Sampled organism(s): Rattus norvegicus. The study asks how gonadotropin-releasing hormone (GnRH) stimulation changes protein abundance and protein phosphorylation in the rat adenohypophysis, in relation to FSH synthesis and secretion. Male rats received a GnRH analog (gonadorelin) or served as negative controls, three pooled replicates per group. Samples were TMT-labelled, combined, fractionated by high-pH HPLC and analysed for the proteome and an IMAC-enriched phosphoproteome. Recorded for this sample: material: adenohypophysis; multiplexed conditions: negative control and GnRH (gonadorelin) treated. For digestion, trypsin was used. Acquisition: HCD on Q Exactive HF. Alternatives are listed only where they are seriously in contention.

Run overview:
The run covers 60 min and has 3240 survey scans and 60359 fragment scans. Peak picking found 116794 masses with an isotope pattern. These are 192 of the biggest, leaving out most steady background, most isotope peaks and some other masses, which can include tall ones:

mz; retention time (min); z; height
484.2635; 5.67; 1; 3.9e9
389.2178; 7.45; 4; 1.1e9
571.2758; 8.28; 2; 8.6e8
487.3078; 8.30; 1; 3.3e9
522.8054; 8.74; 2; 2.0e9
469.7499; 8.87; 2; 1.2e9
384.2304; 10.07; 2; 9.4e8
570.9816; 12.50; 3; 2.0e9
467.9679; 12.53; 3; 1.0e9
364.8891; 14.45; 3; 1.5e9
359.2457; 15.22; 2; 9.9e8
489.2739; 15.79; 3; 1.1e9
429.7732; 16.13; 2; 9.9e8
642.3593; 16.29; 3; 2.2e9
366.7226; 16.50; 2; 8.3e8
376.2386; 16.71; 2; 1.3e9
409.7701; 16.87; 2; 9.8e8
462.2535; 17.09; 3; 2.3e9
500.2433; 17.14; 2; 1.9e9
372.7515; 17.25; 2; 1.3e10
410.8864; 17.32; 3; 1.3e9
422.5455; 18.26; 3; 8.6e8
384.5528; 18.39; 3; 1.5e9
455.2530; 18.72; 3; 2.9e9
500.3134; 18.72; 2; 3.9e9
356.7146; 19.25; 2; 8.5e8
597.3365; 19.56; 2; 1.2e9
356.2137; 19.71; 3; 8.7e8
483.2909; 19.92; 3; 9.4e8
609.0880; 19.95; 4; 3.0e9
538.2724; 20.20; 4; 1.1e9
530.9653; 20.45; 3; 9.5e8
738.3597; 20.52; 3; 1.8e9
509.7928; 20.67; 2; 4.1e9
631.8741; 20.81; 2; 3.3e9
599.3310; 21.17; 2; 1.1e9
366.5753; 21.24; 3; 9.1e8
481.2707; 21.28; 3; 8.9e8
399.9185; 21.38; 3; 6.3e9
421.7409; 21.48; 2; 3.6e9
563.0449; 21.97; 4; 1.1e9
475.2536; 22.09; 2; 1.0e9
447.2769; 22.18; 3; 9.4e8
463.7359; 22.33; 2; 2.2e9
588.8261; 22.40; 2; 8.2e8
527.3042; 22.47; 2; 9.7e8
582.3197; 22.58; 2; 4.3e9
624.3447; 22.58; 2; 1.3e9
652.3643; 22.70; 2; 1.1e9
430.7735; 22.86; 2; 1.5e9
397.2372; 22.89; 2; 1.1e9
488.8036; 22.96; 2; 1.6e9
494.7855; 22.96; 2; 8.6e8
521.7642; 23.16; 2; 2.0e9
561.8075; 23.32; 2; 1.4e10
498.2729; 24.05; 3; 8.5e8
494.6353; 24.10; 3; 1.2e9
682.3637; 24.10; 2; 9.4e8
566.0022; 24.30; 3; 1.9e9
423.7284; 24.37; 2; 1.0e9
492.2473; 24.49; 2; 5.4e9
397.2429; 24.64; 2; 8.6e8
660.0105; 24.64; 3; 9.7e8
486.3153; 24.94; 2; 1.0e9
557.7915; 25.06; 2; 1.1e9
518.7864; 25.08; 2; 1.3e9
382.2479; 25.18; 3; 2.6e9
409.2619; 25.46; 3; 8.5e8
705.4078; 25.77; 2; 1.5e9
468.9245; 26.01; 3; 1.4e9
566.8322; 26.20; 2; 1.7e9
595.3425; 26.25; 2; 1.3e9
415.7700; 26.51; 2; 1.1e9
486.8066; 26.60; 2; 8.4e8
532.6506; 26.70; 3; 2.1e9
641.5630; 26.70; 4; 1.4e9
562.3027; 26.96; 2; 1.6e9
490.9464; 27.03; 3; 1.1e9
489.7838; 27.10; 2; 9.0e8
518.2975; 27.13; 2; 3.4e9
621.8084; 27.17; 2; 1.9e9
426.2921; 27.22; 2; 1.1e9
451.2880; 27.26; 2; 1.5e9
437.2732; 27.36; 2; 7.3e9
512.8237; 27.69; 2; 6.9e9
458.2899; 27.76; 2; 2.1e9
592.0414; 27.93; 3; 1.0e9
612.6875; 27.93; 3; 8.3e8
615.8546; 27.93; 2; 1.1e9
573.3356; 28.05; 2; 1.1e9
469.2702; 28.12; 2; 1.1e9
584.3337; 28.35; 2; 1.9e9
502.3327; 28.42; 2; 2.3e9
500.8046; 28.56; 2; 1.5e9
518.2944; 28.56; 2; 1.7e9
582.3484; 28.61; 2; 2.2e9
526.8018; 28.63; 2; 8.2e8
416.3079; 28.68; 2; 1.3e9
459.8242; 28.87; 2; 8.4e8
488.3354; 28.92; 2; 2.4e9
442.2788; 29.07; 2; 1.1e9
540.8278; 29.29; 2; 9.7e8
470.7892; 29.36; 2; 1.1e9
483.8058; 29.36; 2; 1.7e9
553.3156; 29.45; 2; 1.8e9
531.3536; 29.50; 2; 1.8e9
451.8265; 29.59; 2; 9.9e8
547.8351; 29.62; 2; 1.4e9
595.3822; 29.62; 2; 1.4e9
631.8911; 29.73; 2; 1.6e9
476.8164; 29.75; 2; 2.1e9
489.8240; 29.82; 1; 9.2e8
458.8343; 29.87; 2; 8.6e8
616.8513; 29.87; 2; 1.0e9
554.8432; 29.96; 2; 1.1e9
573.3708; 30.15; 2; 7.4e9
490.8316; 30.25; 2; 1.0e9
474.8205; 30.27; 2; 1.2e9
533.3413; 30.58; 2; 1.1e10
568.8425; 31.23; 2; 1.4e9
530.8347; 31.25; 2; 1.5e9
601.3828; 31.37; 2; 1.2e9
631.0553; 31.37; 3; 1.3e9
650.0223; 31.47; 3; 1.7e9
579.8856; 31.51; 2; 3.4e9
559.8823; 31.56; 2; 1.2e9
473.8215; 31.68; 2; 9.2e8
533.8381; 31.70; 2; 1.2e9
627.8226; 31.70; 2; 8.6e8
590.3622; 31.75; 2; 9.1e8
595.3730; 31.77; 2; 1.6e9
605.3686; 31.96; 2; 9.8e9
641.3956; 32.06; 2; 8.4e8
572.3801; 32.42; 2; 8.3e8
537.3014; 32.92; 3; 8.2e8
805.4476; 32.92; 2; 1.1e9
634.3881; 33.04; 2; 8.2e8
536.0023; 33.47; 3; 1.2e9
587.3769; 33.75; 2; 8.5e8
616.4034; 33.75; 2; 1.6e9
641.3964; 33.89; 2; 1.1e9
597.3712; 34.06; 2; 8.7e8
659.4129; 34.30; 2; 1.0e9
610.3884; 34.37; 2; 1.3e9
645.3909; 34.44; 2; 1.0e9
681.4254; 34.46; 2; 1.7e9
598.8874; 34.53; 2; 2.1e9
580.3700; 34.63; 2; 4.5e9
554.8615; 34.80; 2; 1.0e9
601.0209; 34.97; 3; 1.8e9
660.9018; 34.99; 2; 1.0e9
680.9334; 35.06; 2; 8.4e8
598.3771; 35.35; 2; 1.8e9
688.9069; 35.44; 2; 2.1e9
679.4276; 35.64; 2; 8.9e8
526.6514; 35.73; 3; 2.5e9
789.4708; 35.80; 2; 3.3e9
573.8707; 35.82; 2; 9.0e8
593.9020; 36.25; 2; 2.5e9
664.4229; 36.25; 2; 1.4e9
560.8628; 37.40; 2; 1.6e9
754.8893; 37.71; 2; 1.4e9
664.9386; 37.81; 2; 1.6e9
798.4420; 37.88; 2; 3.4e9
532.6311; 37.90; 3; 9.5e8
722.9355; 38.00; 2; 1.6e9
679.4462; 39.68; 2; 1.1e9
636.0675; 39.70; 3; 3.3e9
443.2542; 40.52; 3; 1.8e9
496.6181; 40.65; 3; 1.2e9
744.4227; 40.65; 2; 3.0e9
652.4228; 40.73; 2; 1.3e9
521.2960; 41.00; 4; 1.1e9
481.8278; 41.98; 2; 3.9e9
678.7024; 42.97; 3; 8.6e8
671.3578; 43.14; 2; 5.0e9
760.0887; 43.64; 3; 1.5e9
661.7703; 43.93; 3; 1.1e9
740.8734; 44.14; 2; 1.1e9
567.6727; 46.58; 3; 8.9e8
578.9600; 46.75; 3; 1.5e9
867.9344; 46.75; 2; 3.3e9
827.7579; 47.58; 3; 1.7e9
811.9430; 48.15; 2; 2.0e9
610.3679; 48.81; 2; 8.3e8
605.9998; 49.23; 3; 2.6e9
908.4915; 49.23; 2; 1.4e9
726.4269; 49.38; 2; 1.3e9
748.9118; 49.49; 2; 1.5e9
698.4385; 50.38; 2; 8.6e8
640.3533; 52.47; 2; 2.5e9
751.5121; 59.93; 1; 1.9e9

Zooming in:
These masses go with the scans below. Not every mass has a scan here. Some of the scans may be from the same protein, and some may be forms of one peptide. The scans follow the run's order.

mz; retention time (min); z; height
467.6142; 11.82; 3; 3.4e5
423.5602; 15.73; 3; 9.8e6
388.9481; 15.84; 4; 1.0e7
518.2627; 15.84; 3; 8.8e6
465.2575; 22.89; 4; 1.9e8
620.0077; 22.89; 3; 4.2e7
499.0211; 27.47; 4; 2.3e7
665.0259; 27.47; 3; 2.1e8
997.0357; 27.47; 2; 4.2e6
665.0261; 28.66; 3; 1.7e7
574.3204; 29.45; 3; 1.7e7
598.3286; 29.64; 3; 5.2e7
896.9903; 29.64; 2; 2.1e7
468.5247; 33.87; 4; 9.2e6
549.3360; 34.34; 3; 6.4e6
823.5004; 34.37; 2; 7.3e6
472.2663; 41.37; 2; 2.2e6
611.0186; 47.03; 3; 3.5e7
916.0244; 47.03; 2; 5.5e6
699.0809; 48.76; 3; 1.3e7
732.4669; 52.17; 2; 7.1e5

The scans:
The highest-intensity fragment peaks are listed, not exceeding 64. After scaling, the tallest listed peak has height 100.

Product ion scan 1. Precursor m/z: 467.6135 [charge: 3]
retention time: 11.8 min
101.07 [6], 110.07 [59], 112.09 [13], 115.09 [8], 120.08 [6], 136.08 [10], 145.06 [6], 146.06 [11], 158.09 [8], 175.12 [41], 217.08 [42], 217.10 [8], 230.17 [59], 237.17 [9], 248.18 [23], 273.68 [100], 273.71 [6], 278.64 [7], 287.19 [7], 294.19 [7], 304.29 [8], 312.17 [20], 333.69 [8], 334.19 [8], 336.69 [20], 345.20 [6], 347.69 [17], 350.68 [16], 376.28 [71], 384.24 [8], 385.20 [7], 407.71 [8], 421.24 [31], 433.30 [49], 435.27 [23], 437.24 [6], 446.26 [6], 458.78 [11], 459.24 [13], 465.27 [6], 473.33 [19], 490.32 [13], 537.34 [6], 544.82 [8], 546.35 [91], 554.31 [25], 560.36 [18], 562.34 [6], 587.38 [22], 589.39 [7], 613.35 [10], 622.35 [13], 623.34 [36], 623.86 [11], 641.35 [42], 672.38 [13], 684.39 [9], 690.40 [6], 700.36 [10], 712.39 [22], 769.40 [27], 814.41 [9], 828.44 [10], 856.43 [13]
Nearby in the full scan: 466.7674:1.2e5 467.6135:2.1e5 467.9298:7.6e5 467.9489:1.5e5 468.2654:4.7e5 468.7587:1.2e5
Peptide call: no confident match

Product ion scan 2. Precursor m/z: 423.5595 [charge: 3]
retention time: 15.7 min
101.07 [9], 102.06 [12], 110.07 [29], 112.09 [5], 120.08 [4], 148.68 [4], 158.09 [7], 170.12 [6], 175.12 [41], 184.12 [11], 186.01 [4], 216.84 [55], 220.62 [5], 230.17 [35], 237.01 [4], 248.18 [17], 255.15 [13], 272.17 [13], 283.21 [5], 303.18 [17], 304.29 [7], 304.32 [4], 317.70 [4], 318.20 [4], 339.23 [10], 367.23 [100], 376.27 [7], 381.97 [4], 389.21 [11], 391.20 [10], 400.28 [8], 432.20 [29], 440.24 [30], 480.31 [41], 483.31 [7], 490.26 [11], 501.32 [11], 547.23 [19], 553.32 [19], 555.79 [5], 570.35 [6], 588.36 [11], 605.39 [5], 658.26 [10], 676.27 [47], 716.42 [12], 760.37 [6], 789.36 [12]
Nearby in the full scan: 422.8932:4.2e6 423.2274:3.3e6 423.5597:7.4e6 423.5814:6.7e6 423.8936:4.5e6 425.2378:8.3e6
Peptide call: [TMT6plex]-HIIEDC[Carbamidomethyl]PR [99%]
Protein: TNF receptor-associated factor 6 (Traf6, B5DF45)
Annotated peaks: 102.06 imm(E), 110.07 imm(H), 112.09 imm(R-NH3), 158.09 y_1-NH3+, 175.12 y_1+, 184.12 b_1++, 230.17 tag ion, 255.15 y_2-NH3+, 272.17 y_2+, 339.23 a_1+, 367.23 b_1+, 432.20 y_3+, 480.31 b_2+, 547.23 y_4+, 658.26 y_5-H2O+, 676.27 y_5+, 789.36 y_6+

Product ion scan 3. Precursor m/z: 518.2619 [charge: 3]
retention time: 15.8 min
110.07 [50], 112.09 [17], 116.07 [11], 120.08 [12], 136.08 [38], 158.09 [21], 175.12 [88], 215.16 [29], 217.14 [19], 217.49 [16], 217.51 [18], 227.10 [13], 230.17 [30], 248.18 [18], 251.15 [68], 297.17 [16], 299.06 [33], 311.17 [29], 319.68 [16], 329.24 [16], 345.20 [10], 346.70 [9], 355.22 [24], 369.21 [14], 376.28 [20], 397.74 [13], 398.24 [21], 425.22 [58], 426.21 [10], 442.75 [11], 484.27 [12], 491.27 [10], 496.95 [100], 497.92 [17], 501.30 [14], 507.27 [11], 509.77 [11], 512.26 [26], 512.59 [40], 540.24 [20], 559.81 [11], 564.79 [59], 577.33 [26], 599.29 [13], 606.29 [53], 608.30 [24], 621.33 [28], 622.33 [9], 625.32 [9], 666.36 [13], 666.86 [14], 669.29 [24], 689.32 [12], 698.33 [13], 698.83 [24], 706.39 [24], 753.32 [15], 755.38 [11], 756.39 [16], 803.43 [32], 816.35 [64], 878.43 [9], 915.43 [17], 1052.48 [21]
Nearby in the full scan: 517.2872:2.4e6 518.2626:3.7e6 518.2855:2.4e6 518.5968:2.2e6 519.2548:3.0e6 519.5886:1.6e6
Peptide call: [TMT6plex]-RDHVFEDSYR [99%]
Protein: E3 ubiquitin-protein ligase HUWE1 (Huwe1, P51593)
Annotated peaks: 110.07 imm(H), 112.09 imm(R-NH3), 120.08 imm(F), 136.08 imm(Y), 158.09 y_1-NH3+, 175.12 y_1+, 230.17 tag ion, 251.15 b_2++, 311.17 b_3-NH3++, 319.68 b_3++, 369.21 b_4++, 425.22 y_3+, 442.75 b_5++, 484.27 b_2-NH3+, 501.30 b_2+, 507.27 b_6++, 512.26 p-H2O+++, 512.59 p-NH3+++, 540.24 y_4+, 564.79 b_7++, 599.29 b_8-H2O++, 608.30 b_8++, 621.33 b_3-NH3+, 669.29 y_5+, 816.35 y_6+, 915.43 y_7+, 1052.48 y_8+

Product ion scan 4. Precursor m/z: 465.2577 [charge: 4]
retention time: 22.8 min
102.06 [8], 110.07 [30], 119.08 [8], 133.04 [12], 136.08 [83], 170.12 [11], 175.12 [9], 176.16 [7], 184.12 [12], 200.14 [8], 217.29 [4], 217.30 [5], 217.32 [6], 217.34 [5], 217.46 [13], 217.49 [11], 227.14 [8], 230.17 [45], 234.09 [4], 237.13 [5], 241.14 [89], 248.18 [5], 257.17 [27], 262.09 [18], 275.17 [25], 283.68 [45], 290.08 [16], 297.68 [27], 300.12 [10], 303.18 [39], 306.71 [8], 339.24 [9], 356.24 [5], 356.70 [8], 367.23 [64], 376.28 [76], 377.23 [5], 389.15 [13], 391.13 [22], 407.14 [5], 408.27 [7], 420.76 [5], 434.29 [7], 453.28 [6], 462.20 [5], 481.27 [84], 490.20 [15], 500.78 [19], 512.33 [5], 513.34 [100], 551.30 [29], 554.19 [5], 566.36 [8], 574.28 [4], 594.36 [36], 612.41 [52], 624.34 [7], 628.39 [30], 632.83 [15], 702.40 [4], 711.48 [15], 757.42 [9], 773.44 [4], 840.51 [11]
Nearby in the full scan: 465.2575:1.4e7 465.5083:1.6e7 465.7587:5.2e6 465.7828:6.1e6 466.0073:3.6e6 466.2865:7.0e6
Peptide call: [TMT6plex]-HNLYTC[Carbamidomethyl]EVVHK[TMT6plex] [99%]
Protein: Ig kappa chain C region, B allele (P01835)
Annotated peaks: 102.06 imm(E), 110.07 imm(H), 133.04 imm(C(cam)), 136.08 imm(Y), 184.12 b_1++, 230.17 tag ion, 234.09 internal TC[Carbamidomethyl]-CO, 241.14 b_2++, 257.17 y_2++, 262.09 internal TC[Carbamidomethyl], 290.08 internal C[Carbamidomethyl]E, 297.68 b_3++, 306.71 y_3++, 339.24 a_1+, 356.24 y_4++, 367.23 b_1+, 376.28 y_1+, 389.15 internal C[Carbamidomethyl]EV, 391.13 internal TC[Carbamidomethyl]E, 420.76 y_5++, 453.28 a_2+, 481.27 b_2+, 490.20 internal TC[Carbamidomethyl]EV, 500.78 y_6++, 513.34 y_2+, 551.30 y_7++, 566.36 a_3+, 574.28 b_7++, 594.36 b_3+, 612.41 y_3+, 632.83 y_8++, 711.48 y_4+, 757.42 b_4+, 840.51 y_5+

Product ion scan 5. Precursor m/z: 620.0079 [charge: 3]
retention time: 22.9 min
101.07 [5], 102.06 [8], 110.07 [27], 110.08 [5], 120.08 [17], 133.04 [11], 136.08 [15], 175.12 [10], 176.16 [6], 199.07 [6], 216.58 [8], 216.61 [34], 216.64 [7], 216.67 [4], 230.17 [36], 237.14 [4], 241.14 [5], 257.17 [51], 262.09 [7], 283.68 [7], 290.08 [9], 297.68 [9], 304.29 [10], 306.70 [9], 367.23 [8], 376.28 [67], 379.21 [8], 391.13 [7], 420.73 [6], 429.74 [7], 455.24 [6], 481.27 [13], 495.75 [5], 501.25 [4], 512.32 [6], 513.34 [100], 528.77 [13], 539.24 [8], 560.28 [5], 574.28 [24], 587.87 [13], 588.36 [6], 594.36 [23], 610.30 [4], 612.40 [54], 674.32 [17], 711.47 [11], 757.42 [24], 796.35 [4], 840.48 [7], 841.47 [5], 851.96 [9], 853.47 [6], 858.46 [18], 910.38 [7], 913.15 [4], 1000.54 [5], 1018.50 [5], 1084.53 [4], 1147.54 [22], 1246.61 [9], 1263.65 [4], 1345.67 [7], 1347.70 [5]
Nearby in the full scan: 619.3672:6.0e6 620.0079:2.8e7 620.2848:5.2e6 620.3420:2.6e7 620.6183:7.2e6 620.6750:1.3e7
Same neutral mass as scan 4, at another charge and at about the same time. The peaks in common include that scan's b_4+, b_7++, y_1+, y_2+, y_2++, y_3+, y_3++ and y_4+.
Peptide call: [TMT6plex]-HNLYTC[Carbamidomethyl]EVVHK[TMT6plex] [99%]
Protein: Ig kappa chain C region, B allele (P01835)
Annotated peaks: 102.06 imm(E), 110.07 imm(H), 133.04 imm(C(cam)), 136.08 imm(Y), 230.17 tag ion, 237.14 internal VH, 241.14 b_2++, 257.17 y_2++, 262.09 internal TC[Carbamidomethyl], 290.08 internal C[Carbamidomethyl]E, 297.68 b_3++, 306.70 y_3++, 367.23 b_1+, 376.28 y_1+, 379.21 b_4++, 391.13 internal TC[Carbamidomethyl]E, 420.73 b_5-H2O++, 429.74 b_5++, 481.27 b_2+, 513.34 y_2+, 574.28 b_7++, 594.36 b_3+, 612.40 y_3+, 711.47 y_4+, 757.42 b_4+, 858.46 b_5+, 1000.54 y_6+, 1018.50 b_6+, 1147.54 b_7+, 1246.61 b_8+, 1345.67 b_9+

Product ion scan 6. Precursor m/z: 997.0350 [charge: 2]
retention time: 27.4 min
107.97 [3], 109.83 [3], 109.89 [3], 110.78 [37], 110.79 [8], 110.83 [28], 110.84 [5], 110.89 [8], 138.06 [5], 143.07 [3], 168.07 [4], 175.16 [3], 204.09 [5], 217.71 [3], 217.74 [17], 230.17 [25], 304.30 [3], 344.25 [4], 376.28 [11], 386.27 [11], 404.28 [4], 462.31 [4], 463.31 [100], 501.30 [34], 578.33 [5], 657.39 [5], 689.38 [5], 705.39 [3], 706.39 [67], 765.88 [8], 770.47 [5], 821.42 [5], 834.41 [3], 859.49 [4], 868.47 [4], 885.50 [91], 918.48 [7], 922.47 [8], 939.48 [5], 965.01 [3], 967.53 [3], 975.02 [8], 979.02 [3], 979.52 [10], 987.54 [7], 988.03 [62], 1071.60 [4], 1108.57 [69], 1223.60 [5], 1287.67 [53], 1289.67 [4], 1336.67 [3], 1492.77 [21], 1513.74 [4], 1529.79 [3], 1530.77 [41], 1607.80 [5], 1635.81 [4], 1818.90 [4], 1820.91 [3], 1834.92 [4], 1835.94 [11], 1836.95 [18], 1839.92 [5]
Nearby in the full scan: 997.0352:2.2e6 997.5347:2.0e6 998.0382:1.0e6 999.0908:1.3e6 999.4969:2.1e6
Peptide call: [TMT6plex]-RDGVLDSVTDQDSK[TMT6plex] [99%]
Protein: Ig kappa chain C region, B allele (P01835)
Annotated peaks: 230.17 tag ion, 376.28 y_1+, 386.27 b_1+, 463.31 y_2+, 501.30 b_2+, 578.33 y_3+, 657.39 b_4+, 706.39 y_4+, 765.88 b_12++, 770.47 b_5+, 821.42 y_5+, 868.47 b_6-NH3+, 885.50 b_6+, 922.47 y_6+, 988.03 p-H2O++, 1071.60 b_8+, 1108.57 y_8+, 1223.60 y_9+, 1287.67 b_10+, 1336.67 y_10+, 1492.77 y_12+, 1513.74 b_12-NH3+, 1530.77 b_12+, 1607.80 y_13+

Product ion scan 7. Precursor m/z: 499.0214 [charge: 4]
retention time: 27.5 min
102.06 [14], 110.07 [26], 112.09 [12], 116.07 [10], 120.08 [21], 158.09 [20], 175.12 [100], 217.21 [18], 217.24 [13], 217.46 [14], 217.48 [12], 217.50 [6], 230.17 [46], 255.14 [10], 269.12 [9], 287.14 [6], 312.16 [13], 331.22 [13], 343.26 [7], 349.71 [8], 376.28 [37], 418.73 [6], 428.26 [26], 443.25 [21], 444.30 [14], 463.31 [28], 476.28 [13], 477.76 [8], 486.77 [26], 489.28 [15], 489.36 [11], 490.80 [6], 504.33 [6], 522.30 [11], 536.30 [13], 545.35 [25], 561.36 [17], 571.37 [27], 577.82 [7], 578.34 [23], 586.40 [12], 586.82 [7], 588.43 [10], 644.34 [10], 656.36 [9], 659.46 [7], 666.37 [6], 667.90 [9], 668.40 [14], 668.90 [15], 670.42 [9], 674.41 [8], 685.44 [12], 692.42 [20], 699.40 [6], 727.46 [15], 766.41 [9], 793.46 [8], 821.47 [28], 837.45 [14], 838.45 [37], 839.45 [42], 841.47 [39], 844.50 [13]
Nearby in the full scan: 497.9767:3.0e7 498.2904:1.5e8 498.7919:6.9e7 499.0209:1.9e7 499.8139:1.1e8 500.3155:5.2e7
Same neutral mass as scan 6, at another charge and at about the same time. The peaks in common include scan 6's y_1+, y_2+ and y_3+.
Peptide call: [TMT6plex]-RDGVLDSVTDQDSK[TMT6plex] [99%]
Protein: Ig kappa chain C region, B allele (P01835)
Annotated peaks: 112.09 imm(R-NH3), 230.17 tag ion, 376.28 y_1+, 443.25 b_6++, 463.31 y_2+, 477.76 b_7-H2O++, 486.77 b_7++, 536.30 b_8++, 577.82 b_9-H2O++, 578.34 y_3+, 644.34 b_10++

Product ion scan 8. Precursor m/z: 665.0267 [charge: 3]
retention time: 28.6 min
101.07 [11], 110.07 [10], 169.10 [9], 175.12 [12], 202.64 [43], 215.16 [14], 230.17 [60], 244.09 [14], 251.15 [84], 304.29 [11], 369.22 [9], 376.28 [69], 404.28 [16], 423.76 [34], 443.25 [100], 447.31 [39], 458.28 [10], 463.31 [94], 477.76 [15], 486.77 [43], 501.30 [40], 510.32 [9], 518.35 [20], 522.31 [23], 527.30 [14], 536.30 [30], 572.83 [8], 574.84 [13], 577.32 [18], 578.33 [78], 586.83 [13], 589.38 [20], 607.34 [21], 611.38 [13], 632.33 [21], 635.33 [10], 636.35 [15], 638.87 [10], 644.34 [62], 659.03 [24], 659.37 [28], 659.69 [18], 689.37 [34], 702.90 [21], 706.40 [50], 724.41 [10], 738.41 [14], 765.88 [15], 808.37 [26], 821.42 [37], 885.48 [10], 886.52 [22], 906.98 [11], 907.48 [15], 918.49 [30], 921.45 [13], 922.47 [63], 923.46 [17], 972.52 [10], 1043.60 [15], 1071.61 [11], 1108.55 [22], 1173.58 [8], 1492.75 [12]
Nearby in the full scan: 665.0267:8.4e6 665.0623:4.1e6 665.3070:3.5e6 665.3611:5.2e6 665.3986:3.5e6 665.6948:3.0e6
Same neutral mass as scan 7, at another charge. Shared peaks include scan 7's b_6++, b_7++, b_8++, b_10++, y_1+, y_2+ and y_3+.
Peptide call: [TMT6plex]-RDGVLDSVTDQDSK[TMT6plex] [99%]
Protein: Ig kappa chain C region, B allele (P01835)
Annotated peaks: 101.07 imm(Q), 230.17 tag ion, 244.09 internal DQ, 251.15 b_2++, 376.28 y_1+, 443.25 b_6++, 463.31 y_2+, 477.76 b_7-H2O++, 486.77 b_7++, 501.30 b_2+, 527.30 b_8-H2O++, 536.30 b_8++, 578.33 y_3+, 586.83 b_9++, 635.33 b_10-H2O++, 644.34 b_10++, 659.03 p-H2O+++, 689.37 y_4-NH3+, 706.40 y_4+, 765.88 b_12++, 821.42 y_5+, 922.47 y_6+, 972.52 b_7+, 1071.61 b_8+, 1108.55 y_8+, 1492.75 y_12+

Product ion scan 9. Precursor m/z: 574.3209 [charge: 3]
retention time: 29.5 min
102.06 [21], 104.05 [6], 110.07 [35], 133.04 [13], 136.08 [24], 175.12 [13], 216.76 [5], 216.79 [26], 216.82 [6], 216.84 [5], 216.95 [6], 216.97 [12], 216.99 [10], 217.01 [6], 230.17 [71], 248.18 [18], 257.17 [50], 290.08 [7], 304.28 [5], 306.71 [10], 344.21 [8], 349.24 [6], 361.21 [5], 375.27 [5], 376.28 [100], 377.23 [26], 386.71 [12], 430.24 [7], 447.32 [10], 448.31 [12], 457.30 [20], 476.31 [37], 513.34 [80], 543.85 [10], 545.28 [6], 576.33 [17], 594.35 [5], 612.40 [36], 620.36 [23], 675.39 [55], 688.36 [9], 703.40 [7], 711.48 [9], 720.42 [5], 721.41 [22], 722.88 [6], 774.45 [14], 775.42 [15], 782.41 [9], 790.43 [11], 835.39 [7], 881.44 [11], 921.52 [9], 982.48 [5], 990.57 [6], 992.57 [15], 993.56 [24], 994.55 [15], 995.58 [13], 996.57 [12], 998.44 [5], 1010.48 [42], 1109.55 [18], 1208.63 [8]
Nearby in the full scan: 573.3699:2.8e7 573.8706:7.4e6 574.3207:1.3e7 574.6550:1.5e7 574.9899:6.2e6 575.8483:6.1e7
Against scan 4, this peptide measures about 137.06 Da lighter. Recurring here: scan 4's y_1+, y_2+, y_2++, y_3+, y_3++ and y_4+. Moved by the same mass: scan 4's b_2+ to 344.21 (b_1+ here), b_3+ to 457.30 (b_2+ here), b_4+ to 620.36 (b_3+ here).
Peptide call: [TMT6plex]-NLYTC[Carbamidomethyl]EVVHK[TMT6plex] [99%]
Protein: Ig kappa chain C region, B allele (P01835)
Annotated peaks: 102.06 imm(E), 110.07 imm(H), 133.04 imm(C(cam)), 136.08 imm(Y), 230.17 tag ion, 257.17 y_2++, 290.08 internal C[Carbamidomethyl]E, 306.71 y_3++, 344.21 b_1+, 376.28 y_1+, 457.30 b_2+, 513.34 y_2+, 612.40 y_3+, 620.36 b_3+, 703.40 b_4-H2O+, 711.48 y_4+, 721.41 b_4+, 881.44 b_5+, 982.48 a_6+, 1010.48 b_6+, 1109.55 b_7+, 1208.63 b_8+

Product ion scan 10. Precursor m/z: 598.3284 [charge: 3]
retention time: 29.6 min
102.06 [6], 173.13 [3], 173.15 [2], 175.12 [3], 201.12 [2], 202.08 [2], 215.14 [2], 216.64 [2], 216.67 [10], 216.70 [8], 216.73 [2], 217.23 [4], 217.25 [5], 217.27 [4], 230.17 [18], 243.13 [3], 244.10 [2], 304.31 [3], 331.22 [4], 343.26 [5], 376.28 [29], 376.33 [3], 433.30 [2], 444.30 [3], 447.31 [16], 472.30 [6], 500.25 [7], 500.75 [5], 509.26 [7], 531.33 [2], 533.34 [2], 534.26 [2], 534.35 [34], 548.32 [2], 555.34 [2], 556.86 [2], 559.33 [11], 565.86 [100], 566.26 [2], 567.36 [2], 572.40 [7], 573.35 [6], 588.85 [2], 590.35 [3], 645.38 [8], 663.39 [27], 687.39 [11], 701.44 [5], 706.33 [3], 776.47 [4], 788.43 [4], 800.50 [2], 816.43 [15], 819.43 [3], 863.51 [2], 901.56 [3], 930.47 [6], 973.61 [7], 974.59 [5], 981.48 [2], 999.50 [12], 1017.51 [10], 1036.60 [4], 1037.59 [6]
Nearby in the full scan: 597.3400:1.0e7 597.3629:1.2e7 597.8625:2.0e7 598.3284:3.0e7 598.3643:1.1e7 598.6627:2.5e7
Peptide call: [TMT6plex]-IETNENSLESAK[TMT6plex] [99%]
Protein: Cytoskeleton-associated protein 4 (Ckap4, D3ZH41)
Annotated peaks: 102.06 imm(E), 173.13 internal SL-CO, 201.12 internal SL, 202.08 internal NS, 215.14 internal LE-CO, 230.17 tag ion, 243.13 internal LE, 244.10 internal NE, 343.26 b_1+, 376.28 y_1+, 444.30 a_2+, 447.31 y_2+, 472.30 b_2+, 534.35 y_3+, 555.34 b_3-H2O+, 573.35 b_3+, 645.38 y_4-H2O+, 663.39 y_4+, 687.39 b_4+, 776.47 y_5+, 788.43 a_5+, 816.43 b_5+, 863.51 y_6+, 930.47 b_6+, 999.50 b_7-H2O+, 1017.51 b_7+

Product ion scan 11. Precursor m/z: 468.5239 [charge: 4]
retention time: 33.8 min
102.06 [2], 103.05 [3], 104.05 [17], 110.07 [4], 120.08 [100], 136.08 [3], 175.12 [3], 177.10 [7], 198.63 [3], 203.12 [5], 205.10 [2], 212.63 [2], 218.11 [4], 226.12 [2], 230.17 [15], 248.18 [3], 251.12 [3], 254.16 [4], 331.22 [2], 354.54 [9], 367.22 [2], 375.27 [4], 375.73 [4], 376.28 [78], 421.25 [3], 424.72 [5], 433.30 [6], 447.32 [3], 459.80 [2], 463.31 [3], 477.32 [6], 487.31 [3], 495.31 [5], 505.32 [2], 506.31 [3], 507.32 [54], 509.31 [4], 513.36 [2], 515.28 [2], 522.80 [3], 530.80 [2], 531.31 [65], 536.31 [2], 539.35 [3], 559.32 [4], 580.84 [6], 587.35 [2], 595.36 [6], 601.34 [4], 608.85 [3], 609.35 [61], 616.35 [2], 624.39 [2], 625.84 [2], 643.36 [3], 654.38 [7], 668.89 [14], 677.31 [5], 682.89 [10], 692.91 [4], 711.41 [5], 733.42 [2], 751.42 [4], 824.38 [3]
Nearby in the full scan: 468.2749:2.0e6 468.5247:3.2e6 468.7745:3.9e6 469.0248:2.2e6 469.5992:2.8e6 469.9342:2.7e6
Peptide call: [TMT6plex]-GHGLRPVDVGFMK[TMT6plex] [99%]
Protein: Septin-5 (Septin5, Q9JJM9)
Annotated peaks: 104.05 imm(M), 110.07 imm(H), 120.08 imm(F), 177.10 internal GF-CO, 205.10 internal GF, 212.63 b_2++, 230.17 tag ion, 254.16 y_2++, 354.54 b_8+++, 367.22 b_5-NH3++, 375.73 b_5++, 376.28 y_1+, 507.32 y_2+, 522.80 b_8-NH3++, 531.31 b_8++, 580.84 b_9++, 609.35 b_10++, 654.38 y_3+, 682.89 b_11++, 711.41 y_4+

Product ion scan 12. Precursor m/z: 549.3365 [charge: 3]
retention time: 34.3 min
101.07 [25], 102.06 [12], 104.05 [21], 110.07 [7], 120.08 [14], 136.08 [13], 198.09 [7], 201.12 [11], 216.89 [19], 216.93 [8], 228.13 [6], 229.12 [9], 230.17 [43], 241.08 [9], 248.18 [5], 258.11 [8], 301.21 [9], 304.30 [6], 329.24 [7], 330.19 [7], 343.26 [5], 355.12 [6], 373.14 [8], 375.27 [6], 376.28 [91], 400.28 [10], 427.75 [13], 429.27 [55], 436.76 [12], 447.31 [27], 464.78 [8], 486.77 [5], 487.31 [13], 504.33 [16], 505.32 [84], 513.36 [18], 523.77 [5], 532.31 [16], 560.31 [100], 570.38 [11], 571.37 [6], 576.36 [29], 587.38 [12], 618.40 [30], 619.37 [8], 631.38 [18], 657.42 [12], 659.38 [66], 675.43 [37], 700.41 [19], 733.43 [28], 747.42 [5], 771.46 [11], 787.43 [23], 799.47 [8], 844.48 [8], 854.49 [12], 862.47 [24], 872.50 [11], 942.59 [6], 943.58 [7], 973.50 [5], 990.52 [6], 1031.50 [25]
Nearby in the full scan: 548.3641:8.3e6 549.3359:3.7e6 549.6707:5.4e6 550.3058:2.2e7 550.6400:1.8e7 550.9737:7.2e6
Peptide call: [TMT6plex]-AVIGSNTVVEAK[TMT6plex] [99%]
Protein: Septin-5 (Septin5, Q9JJM9)
Annotated peaks: 102.06 imm(E), 230.17 tag ion, 301.21 b_1+, 376.28 y_1+, 400.28 b_2+, 429.27 y_6-H2O++, 447.31 y_2+, 513.36 b_3+, 570.38 b_4+, 576.36 y_3+, 657.42 b_5+, 675.43 y_4+, 771.46 b_6+, 854.49 b_7-H2O+, 872.50 b_7+

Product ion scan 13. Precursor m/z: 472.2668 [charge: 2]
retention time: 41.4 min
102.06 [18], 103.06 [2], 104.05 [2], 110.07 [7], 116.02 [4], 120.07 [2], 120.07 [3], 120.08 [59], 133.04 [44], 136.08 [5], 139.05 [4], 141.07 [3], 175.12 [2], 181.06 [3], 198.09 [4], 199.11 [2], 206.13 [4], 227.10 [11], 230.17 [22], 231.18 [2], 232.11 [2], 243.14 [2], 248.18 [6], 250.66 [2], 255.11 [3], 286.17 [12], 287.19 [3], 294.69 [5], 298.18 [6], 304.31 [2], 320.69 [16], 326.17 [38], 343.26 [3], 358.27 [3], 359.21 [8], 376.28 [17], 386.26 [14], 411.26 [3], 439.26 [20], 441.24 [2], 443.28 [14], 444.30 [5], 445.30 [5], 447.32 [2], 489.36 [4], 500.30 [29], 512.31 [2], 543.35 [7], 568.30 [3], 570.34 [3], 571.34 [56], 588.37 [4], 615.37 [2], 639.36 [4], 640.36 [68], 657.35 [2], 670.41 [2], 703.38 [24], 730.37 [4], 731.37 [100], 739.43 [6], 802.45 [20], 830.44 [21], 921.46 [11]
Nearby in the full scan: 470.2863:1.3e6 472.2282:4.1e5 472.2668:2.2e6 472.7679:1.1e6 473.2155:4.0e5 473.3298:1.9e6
Peptide call: not identified

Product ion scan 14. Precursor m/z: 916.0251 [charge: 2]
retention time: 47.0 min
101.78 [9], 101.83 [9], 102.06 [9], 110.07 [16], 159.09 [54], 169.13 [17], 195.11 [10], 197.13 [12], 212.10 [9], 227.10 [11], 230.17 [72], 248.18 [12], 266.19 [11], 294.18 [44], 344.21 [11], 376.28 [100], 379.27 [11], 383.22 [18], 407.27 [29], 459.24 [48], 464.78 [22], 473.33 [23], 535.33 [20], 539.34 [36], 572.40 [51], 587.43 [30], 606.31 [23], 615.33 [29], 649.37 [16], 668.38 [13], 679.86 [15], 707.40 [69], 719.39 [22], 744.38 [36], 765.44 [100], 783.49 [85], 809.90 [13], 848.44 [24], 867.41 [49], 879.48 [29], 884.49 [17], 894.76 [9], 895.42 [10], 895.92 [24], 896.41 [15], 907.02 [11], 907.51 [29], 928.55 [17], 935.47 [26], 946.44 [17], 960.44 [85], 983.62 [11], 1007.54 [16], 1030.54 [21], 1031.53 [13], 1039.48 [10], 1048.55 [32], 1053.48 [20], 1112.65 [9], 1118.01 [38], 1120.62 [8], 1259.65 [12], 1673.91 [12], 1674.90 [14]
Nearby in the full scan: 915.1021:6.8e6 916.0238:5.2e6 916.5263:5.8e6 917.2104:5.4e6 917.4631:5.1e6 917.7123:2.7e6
Peptide call: [TMT6plex]-NDFIESLPNPVK[TMT6plex] [99%]
Protein: Nucleosome assembly protein 1-like 5 (Nap1l5, Q5PPG6)
Annotated peaks: 102.06 imm(E), 230.17 tag ion, 344.21 b_1+, 376.28 y_1+, 459.24 b_2+, 572.40 y_3+, 606.31 b_3+, 719.39 b_4+, 783.49 y_5+, 848.44 b_5+, 907.02 p-H2O++, 907.51 p-NH3++, 935.47 b_6+, 983.62 y_7+, 1030.54 b_7-H2O+, 1031.53 b_7-NH3+, 1048.55 b_7+, 1112.65 y_8+, 1259.65 b_9+

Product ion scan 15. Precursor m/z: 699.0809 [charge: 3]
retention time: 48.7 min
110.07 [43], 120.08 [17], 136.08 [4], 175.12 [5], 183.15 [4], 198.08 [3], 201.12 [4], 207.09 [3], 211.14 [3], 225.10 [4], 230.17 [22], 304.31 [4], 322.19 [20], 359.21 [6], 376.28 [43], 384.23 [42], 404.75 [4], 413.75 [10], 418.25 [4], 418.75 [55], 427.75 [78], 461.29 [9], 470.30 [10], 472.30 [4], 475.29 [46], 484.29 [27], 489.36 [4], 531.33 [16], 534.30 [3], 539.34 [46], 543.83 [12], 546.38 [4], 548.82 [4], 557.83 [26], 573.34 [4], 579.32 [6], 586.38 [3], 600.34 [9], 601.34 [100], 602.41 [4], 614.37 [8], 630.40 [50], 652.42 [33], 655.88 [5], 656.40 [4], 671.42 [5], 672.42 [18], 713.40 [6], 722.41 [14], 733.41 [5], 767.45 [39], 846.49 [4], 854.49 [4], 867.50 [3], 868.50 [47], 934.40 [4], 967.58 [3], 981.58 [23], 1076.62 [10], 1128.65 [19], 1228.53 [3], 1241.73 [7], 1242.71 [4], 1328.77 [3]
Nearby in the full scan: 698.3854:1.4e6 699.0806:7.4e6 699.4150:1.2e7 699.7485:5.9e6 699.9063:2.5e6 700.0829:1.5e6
Peptide call: [TMT6plex]-STLVHSLFLTDLYK[TMT6plex] [99%]
Protein: Septin-5 (Septin5, Q9JJM9)
Annotated peaks: 110.07 imm(H), 120.08 imm(F), 136.08 imm(Y), 201.12 internal SL, 207.09 internal HS-H2O, 225.10 internal HS, 230.17 tag ion, 376.28 y_1+, 384.23 b_5++, 418.25 b_2+, 418.75 b_6-H2O++, 427.75 b_6++, 475.29 b_7-H2O++, 484.29 b_7++, 531.33 b_3+, 539.34 y_2+, 548.82 b_8-H2O++, 557.83 b_8++, 602.41 a_4+, 614.37 b_9++, 630.40 b_4+, 652.42 y_3+, 655.88 b_10-H2O++, 713.40 b_11-H2O++, 722.41 b_11++, 854.49 b_6+, 868.50 y_5+, 967.58 b_7+, 981.58 y_6+, 1128.65 y_7+, 1241.73 y_8+

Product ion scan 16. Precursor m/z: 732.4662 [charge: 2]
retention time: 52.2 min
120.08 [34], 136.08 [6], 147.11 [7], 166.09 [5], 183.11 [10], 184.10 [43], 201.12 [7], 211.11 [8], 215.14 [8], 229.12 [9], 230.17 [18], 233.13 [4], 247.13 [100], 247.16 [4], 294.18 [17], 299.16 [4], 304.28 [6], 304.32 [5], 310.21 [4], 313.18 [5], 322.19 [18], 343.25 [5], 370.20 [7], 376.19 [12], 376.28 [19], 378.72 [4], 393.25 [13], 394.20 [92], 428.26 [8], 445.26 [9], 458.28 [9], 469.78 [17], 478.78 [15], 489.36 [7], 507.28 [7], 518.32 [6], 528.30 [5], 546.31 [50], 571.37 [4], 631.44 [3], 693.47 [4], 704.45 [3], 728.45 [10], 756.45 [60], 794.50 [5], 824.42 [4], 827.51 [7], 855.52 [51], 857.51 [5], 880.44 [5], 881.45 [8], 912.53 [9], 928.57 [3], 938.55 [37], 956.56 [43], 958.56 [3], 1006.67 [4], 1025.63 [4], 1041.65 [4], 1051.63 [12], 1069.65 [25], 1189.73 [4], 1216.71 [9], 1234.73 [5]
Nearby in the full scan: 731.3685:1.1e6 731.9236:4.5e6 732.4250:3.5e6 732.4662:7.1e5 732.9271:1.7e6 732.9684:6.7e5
Peptide call: [TMT6plex]-LDLVYAALK[TMT6plex] [90%]
Protein: Rho family-interacting cell polarization regulator 1 (Ripor1, Q4FZU8)
Annotated peaks: 136.08 imm(Y), 230.17 tag ion, 343.25 b_1+, 376.28 y_1+, 458.28 b_2+, 489.36 y_2+, 571.37 b_3+, 631.44 y_4+, 794.50 y_5+, 1006.67 y_7+

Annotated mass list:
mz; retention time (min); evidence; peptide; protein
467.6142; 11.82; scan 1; no label; -
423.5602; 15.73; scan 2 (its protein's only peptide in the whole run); [TMT6plex]-HIIEDC[Carbamidomethyl]PR; Traf6 (rests on one peptide)
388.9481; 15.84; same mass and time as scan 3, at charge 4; [TMT6plex]-RDHVFEDSYR; Huwe1
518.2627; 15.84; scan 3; [TMT6plex]-RDHVFEDSYR; Huwe1
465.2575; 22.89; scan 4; [TMT6plex]-HNLYTC[Carbamidomethyl]EVVHK[TMT6plex]; Ig kappa chain C region, B allele (P01835)
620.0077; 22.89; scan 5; [TMT6plex]-HNLYTC[Carbamidomethyl]EVVHK[TMT6plex]; Ig kappa chain C region, B allele (P01835)
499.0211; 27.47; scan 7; [TMT6plex]-RDGVLDSVTDQDSK[TMT6plex]; Ig kappa chain C region, B allele (P01835)
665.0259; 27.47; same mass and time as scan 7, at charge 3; [TMT6plex]-RDGVLDSVTDQDSK[TMT6plex]; Ig kappa chain C region, B allele (P01835)
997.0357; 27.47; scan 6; [TMT6plex]-RDGVLDSVTDQDSK[TMT6plex]; Ig kappa chain C region, B allele (P01835)
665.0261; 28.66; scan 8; [TMT6plex]-RDGVLDSVTDQDSK[TMT6plex]; Ig kappa chain C region, B allele (P01835)
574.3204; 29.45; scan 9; [TMT6plex]-NLYTC[Carbamidomethyl]EVVHK[TMT6plex]; Ig kappa chain C region, B allele (P01835)
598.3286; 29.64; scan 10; [TMT6plex]-IETNENSLESAK[TMT6plex]; Ckap4
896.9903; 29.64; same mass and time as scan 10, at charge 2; [TMT6plex]-IETNENSLESAK[TMT6plex]; Ckap4
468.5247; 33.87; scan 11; [TMT6plex]-GHGLRPVDVGFMK[TMT6plex]; Septin5
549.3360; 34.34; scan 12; [TMT6plex]-AVIGSNTVVEAK[TMT6plex]; Septin5
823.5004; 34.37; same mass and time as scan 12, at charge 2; [TMT6plex]-AVIGSNTVVEAK[TMT6plex]; Septin5
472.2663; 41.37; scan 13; no label; -
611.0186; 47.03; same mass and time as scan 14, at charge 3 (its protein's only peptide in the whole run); [TMT6plex]-NDFIESLPNPVK[TMT6plex]; Nap1l5 (rests on one peptide)
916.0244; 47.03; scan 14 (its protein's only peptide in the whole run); [TMT6plex]-NDFIESLPNPVK[TMT6plex]; Nap1l5 (rests on one peptide)
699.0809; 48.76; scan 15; [TMT6plex]-STLVHSLFLTDLYK[TMT6plex]; Septin5
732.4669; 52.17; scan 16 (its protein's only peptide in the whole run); [TMT6plex]-LDLVYAALK[TMT6plex]; Ripor1 (rests on one peptide)

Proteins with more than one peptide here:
- Scans 4, 5, 6, 7, 8 and 9: 3 peptides of Ig kappa chain C region, B allele (P01835). These scans cover residues 48-61 and 81-91 of its 106 residues.
- Scans 11, 12 and 15: 3 peptides of Septin-5 (Septin5, Q9JJM9). These scans cover residues 58-71, 164-176 and 245-256 of its 369 residues.